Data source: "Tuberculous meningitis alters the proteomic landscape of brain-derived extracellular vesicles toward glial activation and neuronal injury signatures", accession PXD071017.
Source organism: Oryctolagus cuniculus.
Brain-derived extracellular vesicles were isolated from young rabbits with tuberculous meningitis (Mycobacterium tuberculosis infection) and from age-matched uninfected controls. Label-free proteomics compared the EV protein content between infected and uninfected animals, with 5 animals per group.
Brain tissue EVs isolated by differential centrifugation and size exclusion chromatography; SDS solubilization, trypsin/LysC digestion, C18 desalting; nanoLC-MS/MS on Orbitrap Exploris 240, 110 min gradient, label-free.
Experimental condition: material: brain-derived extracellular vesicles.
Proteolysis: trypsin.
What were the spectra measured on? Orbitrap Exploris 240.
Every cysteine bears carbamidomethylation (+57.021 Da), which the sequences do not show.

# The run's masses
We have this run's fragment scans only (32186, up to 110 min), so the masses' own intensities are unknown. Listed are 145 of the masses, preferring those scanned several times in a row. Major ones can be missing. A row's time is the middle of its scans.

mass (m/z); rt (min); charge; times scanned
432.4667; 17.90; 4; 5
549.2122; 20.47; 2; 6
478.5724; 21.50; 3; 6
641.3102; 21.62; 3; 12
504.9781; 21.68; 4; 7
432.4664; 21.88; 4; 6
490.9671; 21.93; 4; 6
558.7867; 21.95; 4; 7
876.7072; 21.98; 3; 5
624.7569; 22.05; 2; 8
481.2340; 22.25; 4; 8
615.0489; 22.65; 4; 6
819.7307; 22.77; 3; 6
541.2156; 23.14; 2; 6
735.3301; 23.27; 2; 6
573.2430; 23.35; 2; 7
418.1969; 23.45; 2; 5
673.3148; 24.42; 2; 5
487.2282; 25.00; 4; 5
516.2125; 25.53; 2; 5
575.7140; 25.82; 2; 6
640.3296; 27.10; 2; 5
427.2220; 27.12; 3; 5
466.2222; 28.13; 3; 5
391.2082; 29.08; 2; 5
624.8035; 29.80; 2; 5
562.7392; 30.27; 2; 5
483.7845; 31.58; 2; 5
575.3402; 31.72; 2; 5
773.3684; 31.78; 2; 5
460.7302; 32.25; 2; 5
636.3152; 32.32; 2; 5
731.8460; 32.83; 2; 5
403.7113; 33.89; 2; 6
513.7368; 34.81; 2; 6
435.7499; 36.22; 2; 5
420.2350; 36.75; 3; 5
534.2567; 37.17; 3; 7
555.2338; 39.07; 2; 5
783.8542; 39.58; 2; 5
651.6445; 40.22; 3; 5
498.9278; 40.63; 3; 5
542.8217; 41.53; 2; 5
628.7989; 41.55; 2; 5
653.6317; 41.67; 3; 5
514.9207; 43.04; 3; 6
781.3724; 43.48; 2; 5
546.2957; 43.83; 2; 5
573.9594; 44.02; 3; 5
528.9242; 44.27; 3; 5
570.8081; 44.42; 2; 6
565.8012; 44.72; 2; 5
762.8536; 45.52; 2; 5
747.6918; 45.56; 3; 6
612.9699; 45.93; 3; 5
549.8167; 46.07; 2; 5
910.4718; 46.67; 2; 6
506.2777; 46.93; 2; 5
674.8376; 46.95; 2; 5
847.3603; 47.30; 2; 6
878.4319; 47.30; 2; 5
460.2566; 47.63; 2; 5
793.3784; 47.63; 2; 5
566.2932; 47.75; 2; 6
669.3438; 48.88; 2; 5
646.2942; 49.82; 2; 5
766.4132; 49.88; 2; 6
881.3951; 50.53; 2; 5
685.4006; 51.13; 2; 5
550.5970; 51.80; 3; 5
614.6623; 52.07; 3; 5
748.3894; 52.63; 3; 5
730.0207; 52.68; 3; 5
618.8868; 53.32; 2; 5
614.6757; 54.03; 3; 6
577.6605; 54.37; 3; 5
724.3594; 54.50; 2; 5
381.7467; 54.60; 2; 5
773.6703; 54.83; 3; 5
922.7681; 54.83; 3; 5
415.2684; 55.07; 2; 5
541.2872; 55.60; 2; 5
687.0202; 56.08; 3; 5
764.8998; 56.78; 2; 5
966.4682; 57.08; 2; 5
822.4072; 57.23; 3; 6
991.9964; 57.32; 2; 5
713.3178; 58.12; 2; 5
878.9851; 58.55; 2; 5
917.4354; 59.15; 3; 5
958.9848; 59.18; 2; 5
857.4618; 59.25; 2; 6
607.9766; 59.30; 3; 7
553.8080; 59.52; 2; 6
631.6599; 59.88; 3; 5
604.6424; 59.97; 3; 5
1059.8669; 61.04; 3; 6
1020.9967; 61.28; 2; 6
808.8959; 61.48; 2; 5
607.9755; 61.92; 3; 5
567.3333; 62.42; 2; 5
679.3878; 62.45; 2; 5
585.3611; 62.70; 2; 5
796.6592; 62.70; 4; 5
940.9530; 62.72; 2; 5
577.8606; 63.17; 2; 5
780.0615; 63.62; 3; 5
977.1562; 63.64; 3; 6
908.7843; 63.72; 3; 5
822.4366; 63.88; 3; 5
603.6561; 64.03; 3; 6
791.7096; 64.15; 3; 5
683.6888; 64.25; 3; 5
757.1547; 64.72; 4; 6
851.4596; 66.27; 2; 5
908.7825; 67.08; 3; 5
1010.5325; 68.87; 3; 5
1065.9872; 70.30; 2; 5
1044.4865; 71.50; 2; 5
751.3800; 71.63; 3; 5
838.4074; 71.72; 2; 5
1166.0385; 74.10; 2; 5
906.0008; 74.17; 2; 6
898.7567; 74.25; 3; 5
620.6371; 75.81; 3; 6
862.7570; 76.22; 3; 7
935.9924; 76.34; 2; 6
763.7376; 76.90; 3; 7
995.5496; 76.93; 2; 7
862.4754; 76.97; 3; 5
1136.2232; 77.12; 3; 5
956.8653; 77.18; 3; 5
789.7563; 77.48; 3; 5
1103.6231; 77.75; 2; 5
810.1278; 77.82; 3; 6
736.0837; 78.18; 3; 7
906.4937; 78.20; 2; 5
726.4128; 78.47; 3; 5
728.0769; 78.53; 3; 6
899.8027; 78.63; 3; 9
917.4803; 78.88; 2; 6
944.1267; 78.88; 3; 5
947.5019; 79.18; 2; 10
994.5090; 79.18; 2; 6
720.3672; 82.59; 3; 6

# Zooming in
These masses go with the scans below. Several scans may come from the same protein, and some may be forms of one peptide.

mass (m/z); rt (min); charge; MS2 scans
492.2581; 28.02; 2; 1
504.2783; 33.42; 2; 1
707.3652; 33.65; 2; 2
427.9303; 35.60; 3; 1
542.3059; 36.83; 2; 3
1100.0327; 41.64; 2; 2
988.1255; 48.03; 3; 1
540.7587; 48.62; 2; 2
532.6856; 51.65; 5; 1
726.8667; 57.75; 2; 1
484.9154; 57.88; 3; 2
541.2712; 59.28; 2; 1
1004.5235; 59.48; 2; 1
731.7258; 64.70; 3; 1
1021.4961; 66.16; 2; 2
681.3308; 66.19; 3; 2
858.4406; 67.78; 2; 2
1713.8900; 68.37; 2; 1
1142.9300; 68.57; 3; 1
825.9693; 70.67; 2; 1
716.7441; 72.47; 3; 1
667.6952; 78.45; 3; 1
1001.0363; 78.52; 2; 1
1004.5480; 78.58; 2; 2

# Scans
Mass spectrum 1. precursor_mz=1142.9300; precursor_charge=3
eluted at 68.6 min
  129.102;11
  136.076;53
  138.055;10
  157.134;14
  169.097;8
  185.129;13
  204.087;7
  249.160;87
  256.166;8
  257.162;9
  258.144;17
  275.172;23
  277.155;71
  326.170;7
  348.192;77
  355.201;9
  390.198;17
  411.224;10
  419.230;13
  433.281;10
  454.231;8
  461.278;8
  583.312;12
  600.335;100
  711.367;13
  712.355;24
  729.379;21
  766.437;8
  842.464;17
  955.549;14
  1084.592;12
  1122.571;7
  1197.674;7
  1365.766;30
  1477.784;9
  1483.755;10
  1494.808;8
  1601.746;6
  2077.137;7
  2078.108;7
Fragment matches: 129.102 y(1)-H2O, 136.076 immonium Y, 157.134 int IA-CO, 169.097 int PA, 185.129 int IA, 249.160 a(2), 256.166 int AIA, 257.162 y(2)-H2O, 258.144 y(2)-NH3, 275.172 y(2), 277.155 b(2), 326.170 int VEP, 348.192 b(3), 355.201 int PEK, 390.198 y(3), 411.224 int EPAL, 433.281 a(4), 454.231 int PIDQ, 461.278 b(4), 583.312 y(5)-NH3, 600.335 y(5), 711.367 y(6)-H2O, 712.355 y(6)-NH3, 729.379 y(6), 842.464 y(7), 955.549 y(8), 1084.592 y(9), 1197.674 y(10), 1365.766 y(12), 1477.784 y(13)-NH3, 1483.755 y(27)++, 1494.808 y(13)
Rank 1: YIAIASTTVETAEPEKEVEPALELLEPIDQK (confidence 0.90)

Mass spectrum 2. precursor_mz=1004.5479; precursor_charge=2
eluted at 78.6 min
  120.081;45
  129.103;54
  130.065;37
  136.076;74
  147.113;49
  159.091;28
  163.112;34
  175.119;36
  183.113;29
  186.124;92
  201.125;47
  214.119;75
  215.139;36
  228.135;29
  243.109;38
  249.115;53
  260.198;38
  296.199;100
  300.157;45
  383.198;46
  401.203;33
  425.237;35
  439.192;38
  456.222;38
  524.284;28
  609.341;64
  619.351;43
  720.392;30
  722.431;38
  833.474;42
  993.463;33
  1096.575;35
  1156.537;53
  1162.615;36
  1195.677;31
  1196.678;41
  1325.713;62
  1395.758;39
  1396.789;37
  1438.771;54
Fragment matches: no assignments
Rank 1: none found

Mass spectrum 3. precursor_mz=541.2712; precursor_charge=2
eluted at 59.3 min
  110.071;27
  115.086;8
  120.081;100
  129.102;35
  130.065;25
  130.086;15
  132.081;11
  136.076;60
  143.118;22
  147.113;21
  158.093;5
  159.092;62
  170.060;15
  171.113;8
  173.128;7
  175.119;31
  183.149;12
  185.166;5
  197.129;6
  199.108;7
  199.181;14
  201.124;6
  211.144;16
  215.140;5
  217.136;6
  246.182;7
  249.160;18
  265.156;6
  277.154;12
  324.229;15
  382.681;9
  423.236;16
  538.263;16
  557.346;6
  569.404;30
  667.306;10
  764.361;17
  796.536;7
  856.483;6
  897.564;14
Fragment matches: 120.081 immonium F, 143.118 a(2), 158.093 y(1)-NH3, 171.113 b(2), 175.119 y(1), 382.681 y(6)++, 423.236 y(3), 538.263 y(4), 667.306 y(5), 764.361 y(6)
Rank 1: GLFPEN[Deamidated]FTR (confidence 0.99)

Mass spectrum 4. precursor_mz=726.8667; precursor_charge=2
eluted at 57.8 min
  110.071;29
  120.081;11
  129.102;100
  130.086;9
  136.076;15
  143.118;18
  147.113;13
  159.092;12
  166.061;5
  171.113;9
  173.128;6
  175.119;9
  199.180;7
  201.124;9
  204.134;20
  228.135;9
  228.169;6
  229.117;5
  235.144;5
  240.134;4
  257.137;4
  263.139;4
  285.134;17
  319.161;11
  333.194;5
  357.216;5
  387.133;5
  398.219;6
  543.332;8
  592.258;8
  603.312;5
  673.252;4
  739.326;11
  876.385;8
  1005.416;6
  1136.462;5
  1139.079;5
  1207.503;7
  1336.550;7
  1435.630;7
Fragment matches: 110.071 immonium H, 120.081 immonium F, 129.102 y(1)-H2O, 130.086 y(1)-NH3, 136.076 immonium Y, 147.113 y(1), 159.092 immonium W, 257.137 a(2), 285.134 b(2), 333.194 y(2), 398.219 b(3), 543.332 y(4)
Rank 1: FHLYEGYPLWK (confidence 0.99)

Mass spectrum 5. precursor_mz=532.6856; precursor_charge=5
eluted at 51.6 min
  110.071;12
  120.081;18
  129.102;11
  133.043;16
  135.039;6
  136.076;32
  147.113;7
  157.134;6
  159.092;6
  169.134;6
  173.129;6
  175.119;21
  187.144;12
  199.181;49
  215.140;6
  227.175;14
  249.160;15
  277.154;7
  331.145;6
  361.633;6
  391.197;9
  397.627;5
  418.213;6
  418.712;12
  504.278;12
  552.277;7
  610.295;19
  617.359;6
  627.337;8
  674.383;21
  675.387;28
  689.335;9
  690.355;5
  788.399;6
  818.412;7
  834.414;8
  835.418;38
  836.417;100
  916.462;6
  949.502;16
Fragment matches: 110.071 immonium H, 120.081 immonium F, 136.076 immonium Y, 175.119 y(1), 249.160 a(2), 277.154 b(2), 552.277 y(4), 627.337 int PGVHHV, 689.335 y(5), 788.399 y(6), 916.462 y(7)
Rank 1: IYITLPGVHHVPTESVQVHFTER (confidence 0.90)

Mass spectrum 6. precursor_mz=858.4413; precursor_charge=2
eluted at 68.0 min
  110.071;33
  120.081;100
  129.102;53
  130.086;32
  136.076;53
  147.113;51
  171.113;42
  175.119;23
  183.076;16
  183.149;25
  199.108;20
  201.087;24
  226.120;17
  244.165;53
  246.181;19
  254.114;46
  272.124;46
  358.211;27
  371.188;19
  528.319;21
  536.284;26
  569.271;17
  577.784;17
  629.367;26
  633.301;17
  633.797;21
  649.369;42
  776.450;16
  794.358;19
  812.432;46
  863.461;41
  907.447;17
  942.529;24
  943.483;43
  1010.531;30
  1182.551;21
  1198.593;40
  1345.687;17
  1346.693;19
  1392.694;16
Fragment matches: 129.102 y(1)-H2O, 130.086 y(1)-NH3, 147.113 y(1), 183.076 b(2)-H2O, 201.087 b(2), 246.181 y(2), 254.114 b(3)-H2O, 272.124 b(3), 1345.687 y(11), 1346.693 y(11) 13C
Rank 1: [Acetyl]-ASAVDELQKDLEEVK (confidence 0.90)

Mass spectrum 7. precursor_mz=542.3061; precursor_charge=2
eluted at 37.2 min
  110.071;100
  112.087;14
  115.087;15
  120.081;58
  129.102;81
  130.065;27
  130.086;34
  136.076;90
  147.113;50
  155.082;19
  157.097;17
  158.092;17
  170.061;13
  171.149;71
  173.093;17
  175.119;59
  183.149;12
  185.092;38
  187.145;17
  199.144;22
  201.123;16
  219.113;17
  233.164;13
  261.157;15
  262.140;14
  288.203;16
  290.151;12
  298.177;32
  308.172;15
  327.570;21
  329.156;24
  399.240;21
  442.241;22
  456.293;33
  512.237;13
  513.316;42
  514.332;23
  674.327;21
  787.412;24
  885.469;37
Fragment matches: 112.087 immonium R-NH3, 158.092 y(1)-NH3, 175.119 y(1), 290.151 y(2), 399.240 b(4)
Rank 1: KAQAAAPRDR (confidence 0.60)

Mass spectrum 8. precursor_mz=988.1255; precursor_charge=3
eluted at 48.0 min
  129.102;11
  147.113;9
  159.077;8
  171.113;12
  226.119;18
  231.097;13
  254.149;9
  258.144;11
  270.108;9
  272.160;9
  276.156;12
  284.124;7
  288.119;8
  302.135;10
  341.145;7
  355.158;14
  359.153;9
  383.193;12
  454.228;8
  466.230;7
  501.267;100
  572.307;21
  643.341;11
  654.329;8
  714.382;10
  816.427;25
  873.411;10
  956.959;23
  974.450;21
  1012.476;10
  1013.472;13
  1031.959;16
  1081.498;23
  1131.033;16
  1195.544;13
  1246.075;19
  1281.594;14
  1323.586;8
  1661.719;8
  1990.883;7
Fragment matches: 129.102 y(1)-H2O, 147.113 y(1), 159.077 int GT, 171.113 b(2), 226.119 int PQ, 231.097 int TE, 254.149 b(3)-H2O, 258.144 y(2)-H2O, 270.108 int GTE-H2O, 272.160 b(3), 276.156 y(2), 284.124 int TEA-H2O, 288.119 int GTE, 302.135 int TEA, 383.193 b(4)-H2O, 454.228 b(5)-H2O, 501.267 y(4), 572.307 y(5), 643.341 y(6), 714.382 y(7), 873.411 y(15)++, 974.450 y(9), 1031.959 y(18)++, 1081.498 y(19)++, 1131.033 y(20)++, 1195.544 y(21)++, 1246.075 y(22)++, 1281.594 y(23)++
Rank 1: IGTEATEVVDSDRPYPEEMEAAAPQEK (confidence 0.99)

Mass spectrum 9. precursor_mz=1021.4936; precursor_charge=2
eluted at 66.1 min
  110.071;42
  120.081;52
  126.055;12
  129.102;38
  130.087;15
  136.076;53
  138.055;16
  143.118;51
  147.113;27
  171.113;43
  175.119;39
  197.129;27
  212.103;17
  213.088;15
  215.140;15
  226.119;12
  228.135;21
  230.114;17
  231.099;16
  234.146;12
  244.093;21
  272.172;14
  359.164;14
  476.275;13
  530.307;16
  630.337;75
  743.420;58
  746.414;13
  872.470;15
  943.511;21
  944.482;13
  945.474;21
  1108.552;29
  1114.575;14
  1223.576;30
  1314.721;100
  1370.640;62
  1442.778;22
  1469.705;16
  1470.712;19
Fragment matches: 120.081 immonium F, 136.076 immonium Y, 175.119 y(1), 197.129 b(2)-H2O, 212.103 int PN, 213.088 int TE-H2O, 215.140 b(2), 228.135 int QV, 230.114 int TQ, 231.099 int TE, 272.172 y(2), 630.337 y(5), 743.420 y(6), 945.474 y(8), 1108.552 y(9), 1223.576 y(10), 1370.640 y(11), 1469.705 y(12), 1470.712 y(12) 13C
Rank 1: LTETQVFDYSDIPNFPR (confidence 0.99)

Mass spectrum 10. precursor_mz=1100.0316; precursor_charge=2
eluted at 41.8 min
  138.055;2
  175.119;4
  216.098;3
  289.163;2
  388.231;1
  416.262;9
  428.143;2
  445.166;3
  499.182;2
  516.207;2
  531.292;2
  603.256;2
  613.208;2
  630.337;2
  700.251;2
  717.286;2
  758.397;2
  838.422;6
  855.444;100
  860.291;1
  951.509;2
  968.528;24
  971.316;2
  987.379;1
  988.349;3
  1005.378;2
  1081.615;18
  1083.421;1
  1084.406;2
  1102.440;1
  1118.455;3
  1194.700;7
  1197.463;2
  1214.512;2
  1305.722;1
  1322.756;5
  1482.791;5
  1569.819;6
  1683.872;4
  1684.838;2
Fragment matches: 175.119 y(1), 216.098 b(2), 289.163 y(2), 388.231 y(3), 428.143 b(4)-NH3, 445.166 b(4), 499.182 b(5)-NH3, 516.207 b(5), 630.337 y(5), 700.251 b(7)-NH3, 717.286 b(7), 758.397 y(6), 838.422 y(7)-NH3, 855.444 y(7), 860.291 b(8)-NH3, 951.509 y(8)-NH3, 968.528 y(8), 988.349 b(9)-NH3, 1005.378 b(9), 1081.615 y(9), 1118.455 b(10), 1194.700 y(10), 1214.512 b(11)-NH3, 1305.722 y(11)-NH3, 1322.756 y(11), 1482.791 y(12), 1569.819 y(13), 1683.872 y(14)
Rank 1: NTNDANSCQIIIPQNQVNR (confidence 0.99)

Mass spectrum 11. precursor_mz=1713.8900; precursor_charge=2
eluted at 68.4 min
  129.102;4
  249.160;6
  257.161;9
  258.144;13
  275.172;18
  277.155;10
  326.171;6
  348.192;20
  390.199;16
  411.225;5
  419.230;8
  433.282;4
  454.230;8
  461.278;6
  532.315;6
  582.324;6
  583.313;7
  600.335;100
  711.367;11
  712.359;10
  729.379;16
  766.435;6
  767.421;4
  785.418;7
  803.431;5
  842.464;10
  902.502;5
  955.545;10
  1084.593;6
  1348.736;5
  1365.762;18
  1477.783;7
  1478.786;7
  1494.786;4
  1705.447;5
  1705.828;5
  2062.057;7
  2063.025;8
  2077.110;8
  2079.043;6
The same neutral mass as scan 1, in a different charge state and at about the same time. Recurring here: scan 1's y(2), y(3), y(5), y(6), y(7), y(8), y(9) and y(12).
Fragment matches: 129.102 y(1)-H2O, 249.160 a(2), 257.161 y(2)-H2O, 258.144 y(2)-NH3, 275.172 y(2), 277.155 b(2), 326.171 int VEP, 348.192 b(3), 390.199 y(3), 411.225 int EPAL, 433.282 a(4), 454.230 int PIDQ, 461.278 b(4), 532.315 b(5), 582.324 y(5)-H2O, 583.313 y(5)-NH3, 600.335 y(5), 711.367 y(6)-H2O, 729.379 y(6), 803.431 b(8)-H2O, 842.464 y(7), 902.502 b(9)-H2O, 955.545 y(8), 1084.593 y(9), 1348.736 y(12)-NH3, 1365.762 y(12), 1477.783 y(13)-NH3, 1478.786 y(13)-NH3 13C, 2077.110 y(18)
Rank 1: YIAIASTTVETAEPEKEVEPALELLEPIDQK (confidence 0.90)

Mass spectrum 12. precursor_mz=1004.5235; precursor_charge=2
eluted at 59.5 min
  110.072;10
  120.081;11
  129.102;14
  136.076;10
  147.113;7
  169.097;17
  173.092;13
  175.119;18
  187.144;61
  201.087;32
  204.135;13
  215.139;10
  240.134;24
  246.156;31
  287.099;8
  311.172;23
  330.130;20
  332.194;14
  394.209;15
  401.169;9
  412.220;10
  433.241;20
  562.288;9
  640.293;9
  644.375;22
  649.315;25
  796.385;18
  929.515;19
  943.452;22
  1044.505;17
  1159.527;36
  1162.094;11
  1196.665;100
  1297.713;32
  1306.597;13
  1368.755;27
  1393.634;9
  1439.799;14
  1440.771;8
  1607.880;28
Fragment matches: 169.097 int AP, 173.092 a(2), 175.119 y(1), 201.087 b(2), 240.134 int APA, 246.156 y(2), 311.172 int APAA, 330.130 b(3), 401.169 b(4), 412.220 int PAAAT, 640.293 b(7), 644.375 y(6), 929.515 y(9), 1196.665 y(12), 1297.713 y(13), 1368.755 y(14), 1439.799 y(15), 1607.880 y(17)
Rank 1: AEEAPAAATPAVGLDLGLDAR (confidence 0.99)

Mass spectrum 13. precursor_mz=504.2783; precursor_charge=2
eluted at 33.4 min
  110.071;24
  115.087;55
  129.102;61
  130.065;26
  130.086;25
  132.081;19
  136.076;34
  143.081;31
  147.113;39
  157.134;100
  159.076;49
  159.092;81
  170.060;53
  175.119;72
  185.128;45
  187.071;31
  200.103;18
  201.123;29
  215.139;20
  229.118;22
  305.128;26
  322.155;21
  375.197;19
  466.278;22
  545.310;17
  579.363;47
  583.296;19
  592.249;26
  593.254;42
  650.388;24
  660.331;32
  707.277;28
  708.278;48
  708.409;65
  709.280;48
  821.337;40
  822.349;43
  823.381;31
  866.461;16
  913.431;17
Fragment matches: 136.076 immonium Y, 159.076 a(2), 175.119 y(1), 187.071 b(2), 466.278 y(3), 579.363 y(4), 708.409 y(5)
Rank 1: DALEIYKR (confidence 0.20); EVQYLLNK via the M+1 peak (confidence 0.15); EDLLYNLK (confidence 0.15); EVQ[Deamidated]YLLNK (confidence 0.10)

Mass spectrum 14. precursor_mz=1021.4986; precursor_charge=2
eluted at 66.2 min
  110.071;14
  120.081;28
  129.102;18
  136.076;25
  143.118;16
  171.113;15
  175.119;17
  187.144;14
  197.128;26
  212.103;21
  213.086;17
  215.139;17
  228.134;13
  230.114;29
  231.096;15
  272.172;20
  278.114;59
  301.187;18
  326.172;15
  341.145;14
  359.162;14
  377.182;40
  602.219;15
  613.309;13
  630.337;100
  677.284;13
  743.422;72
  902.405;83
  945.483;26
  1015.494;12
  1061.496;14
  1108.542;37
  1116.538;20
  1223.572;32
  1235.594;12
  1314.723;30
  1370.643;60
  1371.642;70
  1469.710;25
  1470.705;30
The same precursor as scan 9 and at about the same time. Recurring here: that scan's y(2), y(5), y(6), y(8), y(9), y(10), y(11) and y(12).
Fragment matches: 120.081 immonium F, 136.076 immonium Y, 175.119 y(1), 187.144 a(2), 197.128 b(2)-H2O, 212.103 int PN, 213.086 int TE-H2O, 215.139 b(2), 228.134 int QV, 230.114 int TQ, 231.096 int TE, 272.172 y(2), 326.172 b(3)-H2O, 613.309 y(5)-NH3, 630.337 y(5), 743.422 y(6), 945.483 y(8), 1108.542 y(9), 1223.572 y(10), 1370.643 y(11), 1371.642 y(11) 13C, 1469.710 y(12), 1470.705 y(12) 13C
Rank 1: LTETQVFDYSDIPNFPR (confidence 0.99)
Another precursor seems to contribute: YNVLPEKEDFPFALGVQTLPQTCDGPK, charge 3, m/z 1021.84; its peaks: 278.114 b(2), 301.187 y(3), 377.182 b(3), 902.405 y(8), 1015.494 y(9), 1116.538 y(10), 1235.594 b(10)

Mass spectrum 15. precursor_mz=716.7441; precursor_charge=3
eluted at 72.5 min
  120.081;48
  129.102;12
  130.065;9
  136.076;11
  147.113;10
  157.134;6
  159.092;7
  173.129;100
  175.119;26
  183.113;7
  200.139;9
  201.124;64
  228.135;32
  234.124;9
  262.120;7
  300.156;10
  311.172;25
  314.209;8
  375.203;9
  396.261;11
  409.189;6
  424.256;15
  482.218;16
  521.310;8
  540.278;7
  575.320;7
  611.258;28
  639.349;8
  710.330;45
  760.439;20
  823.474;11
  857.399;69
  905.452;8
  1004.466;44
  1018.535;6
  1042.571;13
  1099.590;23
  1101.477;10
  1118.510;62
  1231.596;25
Fragment matches: no assignments
Rank 1: not identified
Several fragments fit a peptide of similar m/z: SIINFFVECFR, charge 2, m/z 716.36; its peaks: 175.119 y(1), 201.124 b(2), 314.209 b(3), 482.218 y(3), 575.320 b(5), 611.258 y(4), 710.330 y(5), 857.399 y(6), 1004.466 y(7), 1118.510 y(8), 1231.596 y(9)

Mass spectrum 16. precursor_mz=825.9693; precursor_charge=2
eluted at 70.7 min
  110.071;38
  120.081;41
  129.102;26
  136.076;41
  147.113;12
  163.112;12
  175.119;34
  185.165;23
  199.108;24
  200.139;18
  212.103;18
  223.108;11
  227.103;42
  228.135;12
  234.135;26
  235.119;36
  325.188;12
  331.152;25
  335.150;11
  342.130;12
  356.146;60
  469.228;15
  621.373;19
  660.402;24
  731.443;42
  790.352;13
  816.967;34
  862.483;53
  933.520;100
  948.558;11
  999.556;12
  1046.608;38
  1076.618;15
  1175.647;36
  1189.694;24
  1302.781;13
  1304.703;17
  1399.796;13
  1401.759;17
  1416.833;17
Fragment matches: 110.071 immonium H, 120.081 immonium F, 175.119 y(1), 235.119 b(2), 325.188 int PNI, 331.152 b(3)-H2O, 621.373 y(5), 816.967 parent-H2O++, 948.558 y(8), 1076.618 y(9), 1189.694 y(10), 1302.781 y(11), 1399.796 y(12)-NH3, 1416.833 y(12)
Rank 1: HPNILQLVDVFVTR (confidence 0.99)
Another precursor seems to contribute: YSPEEIAMATVTALR, charge 2, m/z 826.42; its peaks: 660.402 y(6), 731.443 y(7), 862.483 y(8), 933.520 y(9), 1046.608 y(10), 1175.647 y(11)

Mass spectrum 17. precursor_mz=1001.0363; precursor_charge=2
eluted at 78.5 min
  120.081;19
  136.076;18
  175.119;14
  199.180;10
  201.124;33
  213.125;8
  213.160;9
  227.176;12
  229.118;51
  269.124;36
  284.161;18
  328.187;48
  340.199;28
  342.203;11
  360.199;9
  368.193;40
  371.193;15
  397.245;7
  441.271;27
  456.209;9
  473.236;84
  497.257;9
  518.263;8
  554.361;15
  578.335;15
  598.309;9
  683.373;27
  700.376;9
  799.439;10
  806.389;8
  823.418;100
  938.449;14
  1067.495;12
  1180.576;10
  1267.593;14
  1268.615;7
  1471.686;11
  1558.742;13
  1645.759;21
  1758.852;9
Fragment matches: 120.081 immonium F, 269.124 int PGN, 284.161 int SVP, 368.193 int PGNV, 371.193 b(3), 397.245 int SVPL, 456.209 y(5)-NH3, 473.236 y(5), 518.263 b(4), 683.373 y(7), 799.439 b(7)-H2O
Rank 1: LEQFVSILMASVPLPGNVS (confidence 0.60)
Another precursor seems to contribute: DLVILLYETALLSSGFSLEDPQTHANR, charge 3, m/z 1001.51; its peaks: 175.119 y(1), 229.118 b(2), 328.187 b(3), 360.199 y(3), 441.271 b(4), 497.257 y(4), 598.309 y(5), 823.418 y(7), 938.449 y(8), 1180.576 y(10), 1471.686 y(13), 1645.759 y(15)

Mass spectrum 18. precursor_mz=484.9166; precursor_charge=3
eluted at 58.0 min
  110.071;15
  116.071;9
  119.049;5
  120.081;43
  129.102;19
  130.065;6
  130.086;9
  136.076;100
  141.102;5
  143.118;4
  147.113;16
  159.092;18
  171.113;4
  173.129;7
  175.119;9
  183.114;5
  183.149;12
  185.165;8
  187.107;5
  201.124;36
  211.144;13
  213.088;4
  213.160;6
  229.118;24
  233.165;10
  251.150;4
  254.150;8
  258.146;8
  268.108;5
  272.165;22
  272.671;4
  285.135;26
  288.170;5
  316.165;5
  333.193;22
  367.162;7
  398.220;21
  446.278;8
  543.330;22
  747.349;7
The same neutral mass as scan 4, at another charge and at about the same time. Recurring here: that scan's b(2), b(3), y(1), y(2) and y(4).
Fragment matches: 110.071 immonium H, 120.081 immonium F, 129.102 y(1)-H2O, 130.086 y(1)-NH3, 136.076 immonium Y, 147.113 y(1), 159.092 immonium W, 183.149 int PL-CO, 211.144 int PL, 251.150 int HL, 272.165 y(4)++, 285.135 b(2), 316.165 y(2)-NH3, 333.193 y(2), 398.220 b(3), 446.278 y(3), 543.330 y(4), 747.349 b(6)
Rank 1: FHLYEGYPLWK (confidence 0.99)

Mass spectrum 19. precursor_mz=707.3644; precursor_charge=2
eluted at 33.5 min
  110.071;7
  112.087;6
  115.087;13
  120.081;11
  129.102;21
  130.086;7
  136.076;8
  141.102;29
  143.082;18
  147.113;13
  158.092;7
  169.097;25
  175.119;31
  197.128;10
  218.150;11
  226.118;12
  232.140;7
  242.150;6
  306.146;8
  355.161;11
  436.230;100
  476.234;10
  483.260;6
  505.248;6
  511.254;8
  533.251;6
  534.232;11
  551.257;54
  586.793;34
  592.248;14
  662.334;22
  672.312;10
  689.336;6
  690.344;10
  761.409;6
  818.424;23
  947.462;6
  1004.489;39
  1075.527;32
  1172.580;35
Fragment matches: 115.087 a(2), 129.102 y(1)-H2O, 130.086 y(1)-NH3, 143.082 b(2), 147.113 y(1), 218.150 y(2), 226.118 int PAG, 242.150 b(3), 355.161 int PAGE, 476.234 y(4), 511.254 int PAGEGV, 586.793 y(12)++, 662.334 y(6), 761.409 y(7), 818.424 y(8), 947.462 y(9), 1004.489 y(10), 1075.527 y(11), 1172.580 y(12)
Rank 1: AAVPAGEGVSVEEAK (confidence 0.99)

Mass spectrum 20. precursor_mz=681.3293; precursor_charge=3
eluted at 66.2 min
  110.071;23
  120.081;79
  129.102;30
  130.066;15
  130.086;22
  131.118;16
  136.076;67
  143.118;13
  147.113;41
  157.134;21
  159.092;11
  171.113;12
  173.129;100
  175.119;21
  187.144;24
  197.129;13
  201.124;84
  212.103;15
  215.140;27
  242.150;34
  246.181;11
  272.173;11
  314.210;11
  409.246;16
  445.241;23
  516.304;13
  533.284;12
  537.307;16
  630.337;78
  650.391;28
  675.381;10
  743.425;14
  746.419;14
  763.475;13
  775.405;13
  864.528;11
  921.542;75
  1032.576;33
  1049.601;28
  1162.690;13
Same neutral mass as scan 9, at another charge and at about the same time. The peaks in common include scan 9's b(2), y(1), y(2), y(5) and y(6).
Fragment matches: 120.081 immonium F, 136.076 immonium Y, 175.119 y(1), 187.144 a(2), 197.129 b(2)-H2O, 215.140 b(2), 272.173 y(2), 533.284 y(4), 630.337 y(5), 743.425 y(6)
Rank 1: LTETQVFDYSDIPNFPR (confidence 0.90)
Another precursor seems to contribute: SLLQGTILQYVK, charge 2, m/z 681.90; its peaks: 147.113 y(1), 201.124 b(2), 246.181 y(2), 314.210 b(3), 409.246 y(3), 537.307 y(4), 650.391 y(5), 763.475 y(6), 921.542 y(8), 1049.601 y(9), 1162.690 y(10)

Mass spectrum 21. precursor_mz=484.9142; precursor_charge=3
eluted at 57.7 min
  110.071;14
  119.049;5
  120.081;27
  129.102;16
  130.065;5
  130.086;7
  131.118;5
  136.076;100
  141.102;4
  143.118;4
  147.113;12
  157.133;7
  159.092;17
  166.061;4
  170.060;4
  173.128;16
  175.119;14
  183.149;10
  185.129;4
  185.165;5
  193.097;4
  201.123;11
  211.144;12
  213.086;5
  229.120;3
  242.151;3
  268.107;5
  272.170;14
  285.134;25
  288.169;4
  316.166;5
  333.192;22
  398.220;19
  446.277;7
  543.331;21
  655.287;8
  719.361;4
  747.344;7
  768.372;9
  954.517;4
Same neutral mass as scan 4, at another charge and at about the same time. Recurring here: that scan's b(2), b(3), y(1), y(2) and y(4).
Fragment matches: 110.071 immonium H, 120.081 immonium F, 129.102 y(1)-H2O, 130.086 y(1)-NH3, 136.076 immonium Y, 147.113 y(1), 159.092 immonium W, 183.149 int PL-CO, 211.144 int PL, 272.170 y(4)++, 285.134 b(2), 316.166 y(2)-NH3, 333.192 y(2), 398.220 b(3), 446.277 y(3), 543.331 y(4), 747.344 b(6)
Rank 1: FHLYEGYPLWK (confidence 0.99)

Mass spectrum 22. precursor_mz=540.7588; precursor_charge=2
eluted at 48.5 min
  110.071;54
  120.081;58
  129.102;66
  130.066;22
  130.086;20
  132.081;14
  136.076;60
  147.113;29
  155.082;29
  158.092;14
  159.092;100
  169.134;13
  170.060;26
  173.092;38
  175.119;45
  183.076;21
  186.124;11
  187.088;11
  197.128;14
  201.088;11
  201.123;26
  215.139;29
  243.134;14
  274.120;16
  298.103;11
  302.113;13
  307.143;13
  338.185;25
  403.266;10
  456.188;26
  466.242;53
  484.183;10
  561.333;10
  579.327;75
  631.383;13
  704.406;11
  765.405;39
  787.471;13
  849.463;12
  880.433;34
Fragment matches: 136.076 immonium Y, 158.092 y(1)-NH3, 159.092 immonium W, 173.092 a(2), 175.119 y(1), 183.076 b(2)-H2O, 201.088 b(2), 274.120 int DW-CO, 298.103 b(3)-H2O, 302.113 int DW, 338.185 y(2), 466.242 y(3), 484.183 b(4)-H2O, 579.327 y(4), 765.405 y(5), 880.433 y(6)
Rank 1: EADWLQYR (confidence 0.99)

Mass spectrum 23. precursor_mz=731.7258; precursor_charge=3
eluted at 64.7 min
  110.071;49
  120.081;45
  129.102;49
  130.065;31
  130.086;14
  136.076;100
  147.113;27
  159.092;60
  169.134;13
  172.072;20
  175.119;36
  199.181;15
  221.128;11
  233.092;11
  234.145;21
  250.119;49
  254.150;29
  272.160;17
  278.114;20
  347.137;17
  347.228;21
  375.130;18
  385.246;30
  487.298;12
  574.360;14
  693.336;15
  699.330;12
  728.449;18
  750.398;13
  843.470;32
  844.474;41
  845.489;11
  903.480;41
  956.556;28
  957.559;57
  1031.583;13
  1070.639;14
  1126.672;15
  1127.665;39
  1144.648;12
Fragment matches: 129.102 y(1)-H2O, 130.086 y(1)-NH3, 136.076 immonium Y, 147.113 y(1), 234.145 y(2), 250.119 a(2), 278.114 b(2), 347.137 b(3)-H2O, 693.336 y(7), 903.480 y(9), 1031.583 y(10), 1144.648 y(11)
Rank 1: NYSMIVNNLLKPISVEGSSK (confidence 0.90)

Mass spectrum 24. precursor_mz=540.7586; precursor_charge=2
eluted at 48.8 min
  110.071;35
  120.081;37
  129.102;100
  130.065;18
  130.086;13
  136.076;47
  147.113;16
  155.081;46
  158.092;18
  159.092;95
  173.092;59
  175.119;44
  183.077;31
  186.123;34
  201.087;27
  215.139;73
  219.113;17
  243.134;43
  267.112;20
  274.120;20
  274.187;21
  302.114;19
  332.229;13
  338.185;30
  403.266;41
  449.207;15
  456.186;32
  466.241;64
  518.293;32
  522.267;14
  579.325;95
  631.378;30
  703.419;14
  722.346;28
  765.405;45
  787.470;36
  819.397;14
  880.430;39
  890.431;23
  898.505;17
The same precursor as scan 22 and at about the same time. Recurring here: that scan's b(2), y(1), y(2), y(3), y(4), y(5) and y(6).
Fragment matches: 136.076 immonium Y, 158.092 y(1)-NH3, 159.092 immonium W, 173.092 a(2), 175.119 y(1), 183.077 b(2)-H2O, 201.087 b(2), 274.120 int DW-CO, 302.114 int DW, 338.185 y(2), 466.241 y(3), 579.325 y(4), 765.405 y(5), 880.430 y(6)
Rank 1: EADWLQYR (confidence 0.99)
Another precursor seems to contribute: LEAELAAHEPAIQGVLDAGKK, charge 4, m/z 540.80; its peaks: 147.113 y(1), 243.134 b(2), 332.229 y(3), 403.266 y(4), 518.293 y(5), 631.378 y(6), 787.470 y(8)

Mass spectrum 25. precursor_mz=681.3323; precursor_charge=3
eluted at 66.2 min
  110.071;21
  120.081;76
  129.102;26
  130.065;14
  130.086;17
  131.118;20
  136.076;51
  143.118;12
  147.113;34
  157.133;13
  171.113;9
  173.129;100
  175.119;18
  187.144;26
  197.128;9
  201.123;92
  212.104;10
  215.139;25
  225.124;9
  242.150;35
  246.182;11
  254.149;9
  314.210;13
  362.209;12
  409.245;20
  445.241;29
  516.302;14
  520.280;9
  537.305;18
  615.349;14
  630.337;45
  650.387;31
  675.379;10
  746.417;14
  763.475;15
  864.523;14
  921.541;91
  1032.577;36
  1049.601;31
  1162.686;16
Same neutral mass as scan 9, at another charge and at about the same time. Recurring here: scan 9's b(2), y(1) and y(5).
Fragment matches: 120.081 immonium F, 136.076 immonium Y, 175.119 y(1), 187.144 a(2), 197.128 b(2)-H2O, 215.139 b(2), 630.337 y(5)
Rank 1: LTETQVFDYSDIPNFPR (confidence 0.60)
Another precursor seems to contribute: SLLQGTILQYVK, charge 2, m/z 681.90; its peaks: 147.113 y(1), 201.123 b(2), 246.182 y(2), 314.210 b(3), 409.245 y(3), 537.305 y(4), 650.387 y(5), 763.475 y(6), 864.523 y(7), 921.541 y(8), 1049.601 y(9), 1162.686 y(10)

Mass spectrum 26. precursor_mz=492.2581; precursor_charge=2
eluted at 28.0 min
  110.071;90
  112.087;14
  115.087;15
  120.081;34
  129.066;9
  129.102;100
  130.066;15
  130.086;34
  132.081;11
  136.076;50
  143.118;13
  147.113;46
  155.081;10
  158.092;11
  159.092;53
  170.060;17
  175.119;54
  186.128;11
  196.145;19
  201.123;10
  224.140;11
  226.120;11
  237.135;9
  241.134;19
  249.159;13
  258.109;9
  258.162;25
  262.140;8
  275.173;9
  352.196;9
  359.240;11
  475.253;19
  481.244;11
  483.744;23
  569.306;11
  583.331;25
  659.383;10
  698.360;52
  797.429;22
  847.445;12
Fragment matches: no assignments
Rank 1: unknown

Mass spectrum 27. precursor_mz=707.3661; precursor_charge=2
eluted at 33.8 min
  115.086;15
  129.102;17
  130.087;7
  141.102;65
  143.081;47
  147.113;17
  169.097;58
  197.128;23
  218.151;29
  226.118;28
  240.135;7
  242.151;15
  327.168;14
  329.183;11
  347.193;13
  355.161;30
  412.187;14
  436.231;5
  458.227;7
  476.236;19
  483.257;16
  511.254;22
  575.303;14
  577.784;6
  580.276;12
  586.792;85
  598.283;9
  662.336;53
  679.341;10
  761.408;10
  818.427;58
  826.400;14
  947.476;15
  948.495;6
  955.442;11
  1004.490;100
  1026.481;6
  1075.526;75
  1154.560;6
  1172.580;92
The same precursor as scan 19 and at about the same time. Shared peaks include that scan's y(6), y(7), y(8), y(9), y(10), y(11), y(12) and y(12)++.
Fragment matches: 115.086 a(2), 129.102 y(1)-H2O, 130.087 y(1)-NH3, 141.102 int PA-CO, 143.081 b(2), 147.113 y(1), 169.097 int PA, 197.128 int VP, 218.151 y(2), 226.118 int PAG, 242.151 b(3), 329.183 y(3)-H2O, 347.193 y(3), 355.161 int PAGE, 458.227 y(4)-H2O, 476.236 y(4), 511.254 int PAGEGV, 575.303 y(5), 577.784 y(12)-H2O++, 586.792 y(12)++, 662.336 y(6), 761.408 y(7), 818.427 y(8), 947.476 y(9), 1004.490 y(10), 1075.526 y(11), 1154.560 y(12)-H2O, 1172.580 y(12)
Rank 1: AAVPAGEGVSVEEAK (confidence 0.99)

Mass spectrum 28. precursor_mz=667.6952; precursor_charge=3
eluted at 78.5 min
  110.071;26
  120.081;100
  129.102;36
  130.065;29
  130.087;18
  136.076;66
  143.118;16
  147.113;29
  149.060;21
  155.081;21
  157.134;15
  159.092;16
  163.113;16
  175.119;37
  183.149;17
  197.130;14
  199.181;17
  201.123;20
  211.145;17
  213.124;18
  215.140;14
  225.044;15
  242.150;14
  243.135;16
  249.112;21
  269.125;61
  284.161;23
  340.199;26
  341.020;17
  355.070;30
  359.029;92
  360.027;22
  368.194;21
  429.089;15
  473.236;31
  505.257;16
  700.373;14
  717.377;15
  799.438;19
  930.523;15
Fragment matches: 120.081 immonium F, 215.140 a(2), 243.135 b(2), 473.236 y(5), 799.438 b(7)-H2O, 930.523 b(8)
Rank 1: LEQFVSILMASVPLPGNVS (confidence 0.60)

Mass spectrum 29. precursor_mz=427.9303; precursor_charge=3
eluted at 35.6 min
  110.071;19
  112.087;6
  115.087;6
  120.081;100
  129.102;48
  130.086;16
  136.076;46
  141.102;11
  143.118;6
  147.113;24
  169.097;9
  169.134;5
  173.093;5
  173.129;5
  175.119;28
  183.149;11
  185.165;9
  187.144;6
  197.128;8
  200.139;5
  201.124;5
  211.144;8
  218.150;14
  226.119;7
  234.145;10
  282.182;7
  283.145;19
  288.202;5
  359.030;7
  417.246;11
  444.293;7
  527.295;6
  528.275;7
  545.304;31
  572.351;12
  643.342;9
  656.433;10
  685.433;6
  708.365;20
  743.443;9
Fragment matches: 129.102 y(1)-H2O, 130.086 y(1)-NH3, 147.113 y(1), 183.149 a(2), 211.144 b(2), 234.145 y(2), 282.182 b(3), 656.433 y(6)
Rank 1: LPATDKPVLLSK (confidence 0.90)

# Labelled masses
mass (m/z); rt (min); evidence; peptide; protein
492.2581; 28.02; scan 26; not assigned; -
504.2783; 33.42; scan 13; DALEIYKR (only a guess); -
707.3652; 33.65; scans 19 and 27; AAVPAGEGVSVEEAK; AMPH
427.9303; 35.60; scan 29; LPATDKPVLLSK; HYOU1
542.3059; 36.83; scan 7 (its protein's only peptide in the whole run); KAQAAAPRDR (uncertain); CFAP99, if the peptide is right (rests on one peptide)
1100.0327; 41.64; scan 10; NTNDANSCQIIIPQNQVNR; GDI1
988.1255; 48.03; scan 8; IGTEATEVVDSDRPYPEEMEAAAPQEK; AMPH
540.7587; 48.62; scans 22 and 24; EADWLQYR; AMPH
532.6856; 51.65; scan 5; IYITLPGVHHVPTESVQVHFTER; Calcyclin-binding protein (A0A5F9CF19)
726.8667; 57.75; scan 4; FHLYEGYPLWK; PNP
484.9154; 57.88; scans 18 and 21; FHLYEGYPLWK; PNP
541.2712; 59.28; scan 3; GLFPEN[Deamidated]FTR; AMPH
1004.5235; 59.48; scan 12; AEEAPAAATPAVGLDLGLDAR; AMPH
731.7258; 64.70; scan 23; NYSMIVNNLLKPISVEGSSK; Calcyclin-binding protein (A0A5F9CF19)
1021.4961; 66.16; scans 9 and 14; LTETQVFDYSDIPNFPR; PNP
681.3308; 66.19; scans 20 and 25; LTETQVFDYSDIPNFPR; PNP
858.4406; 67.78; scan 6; [Acetyl]-ASAVDELQKDLEEVK; Calcyclin-binding protein (A0A5F9CF19)
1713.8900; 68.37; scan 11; YIAIASTTVETAEPEKEVEPALELLEPIDQK; GDI1
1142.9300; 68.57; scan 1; YIAIASTTVETAEPEKEVEPALELLEPIDQK; GDI1
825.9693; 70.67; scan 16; HPNILQLVDVFVTR; CAMKV
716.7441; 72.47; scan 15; not assigned; -
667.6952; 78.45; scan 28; LEQFVSILMASVPLPGNVS (uncertain); PNP, if the peptide is right
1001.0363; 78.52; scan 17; LEQFVSILMASVPLPGNVS (uncertain); PNP, if the peptide is right
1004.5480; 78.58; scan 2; not assigned; -

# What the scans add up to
- Scans 1, 10 and 11: 2 peptides of Rab GDP dissociation inhibitor (GDI1, B7NZQ6). These scans cover residues 310-328 and 349-379 of its 447 residues.
- Scans 3, 8, 12, 19, 22, 24 and 27: 5 peptides of Amphiphysin (AMPH, G1SH47). These scans cover residues 428-448, 488-529, 659-666 and 673-681 of its 684 residues.
- Scans 4, 9, 14, 18, 20 and 21: 2 peptides of Purine nucleoside phosphorylase (PNP, G1SN21). These scans cover residues 42-58 and 85-95 of its 289 residues. Scans 17, 25 and 28 may belong here too.
- Scans 5, 6 and 23: 3 peptides of Calcyclin-binding protein (LOC100344315, A0A5F9CF19). These scans cover residues 2-16, 90-112 and 125-144 of its 229 residues.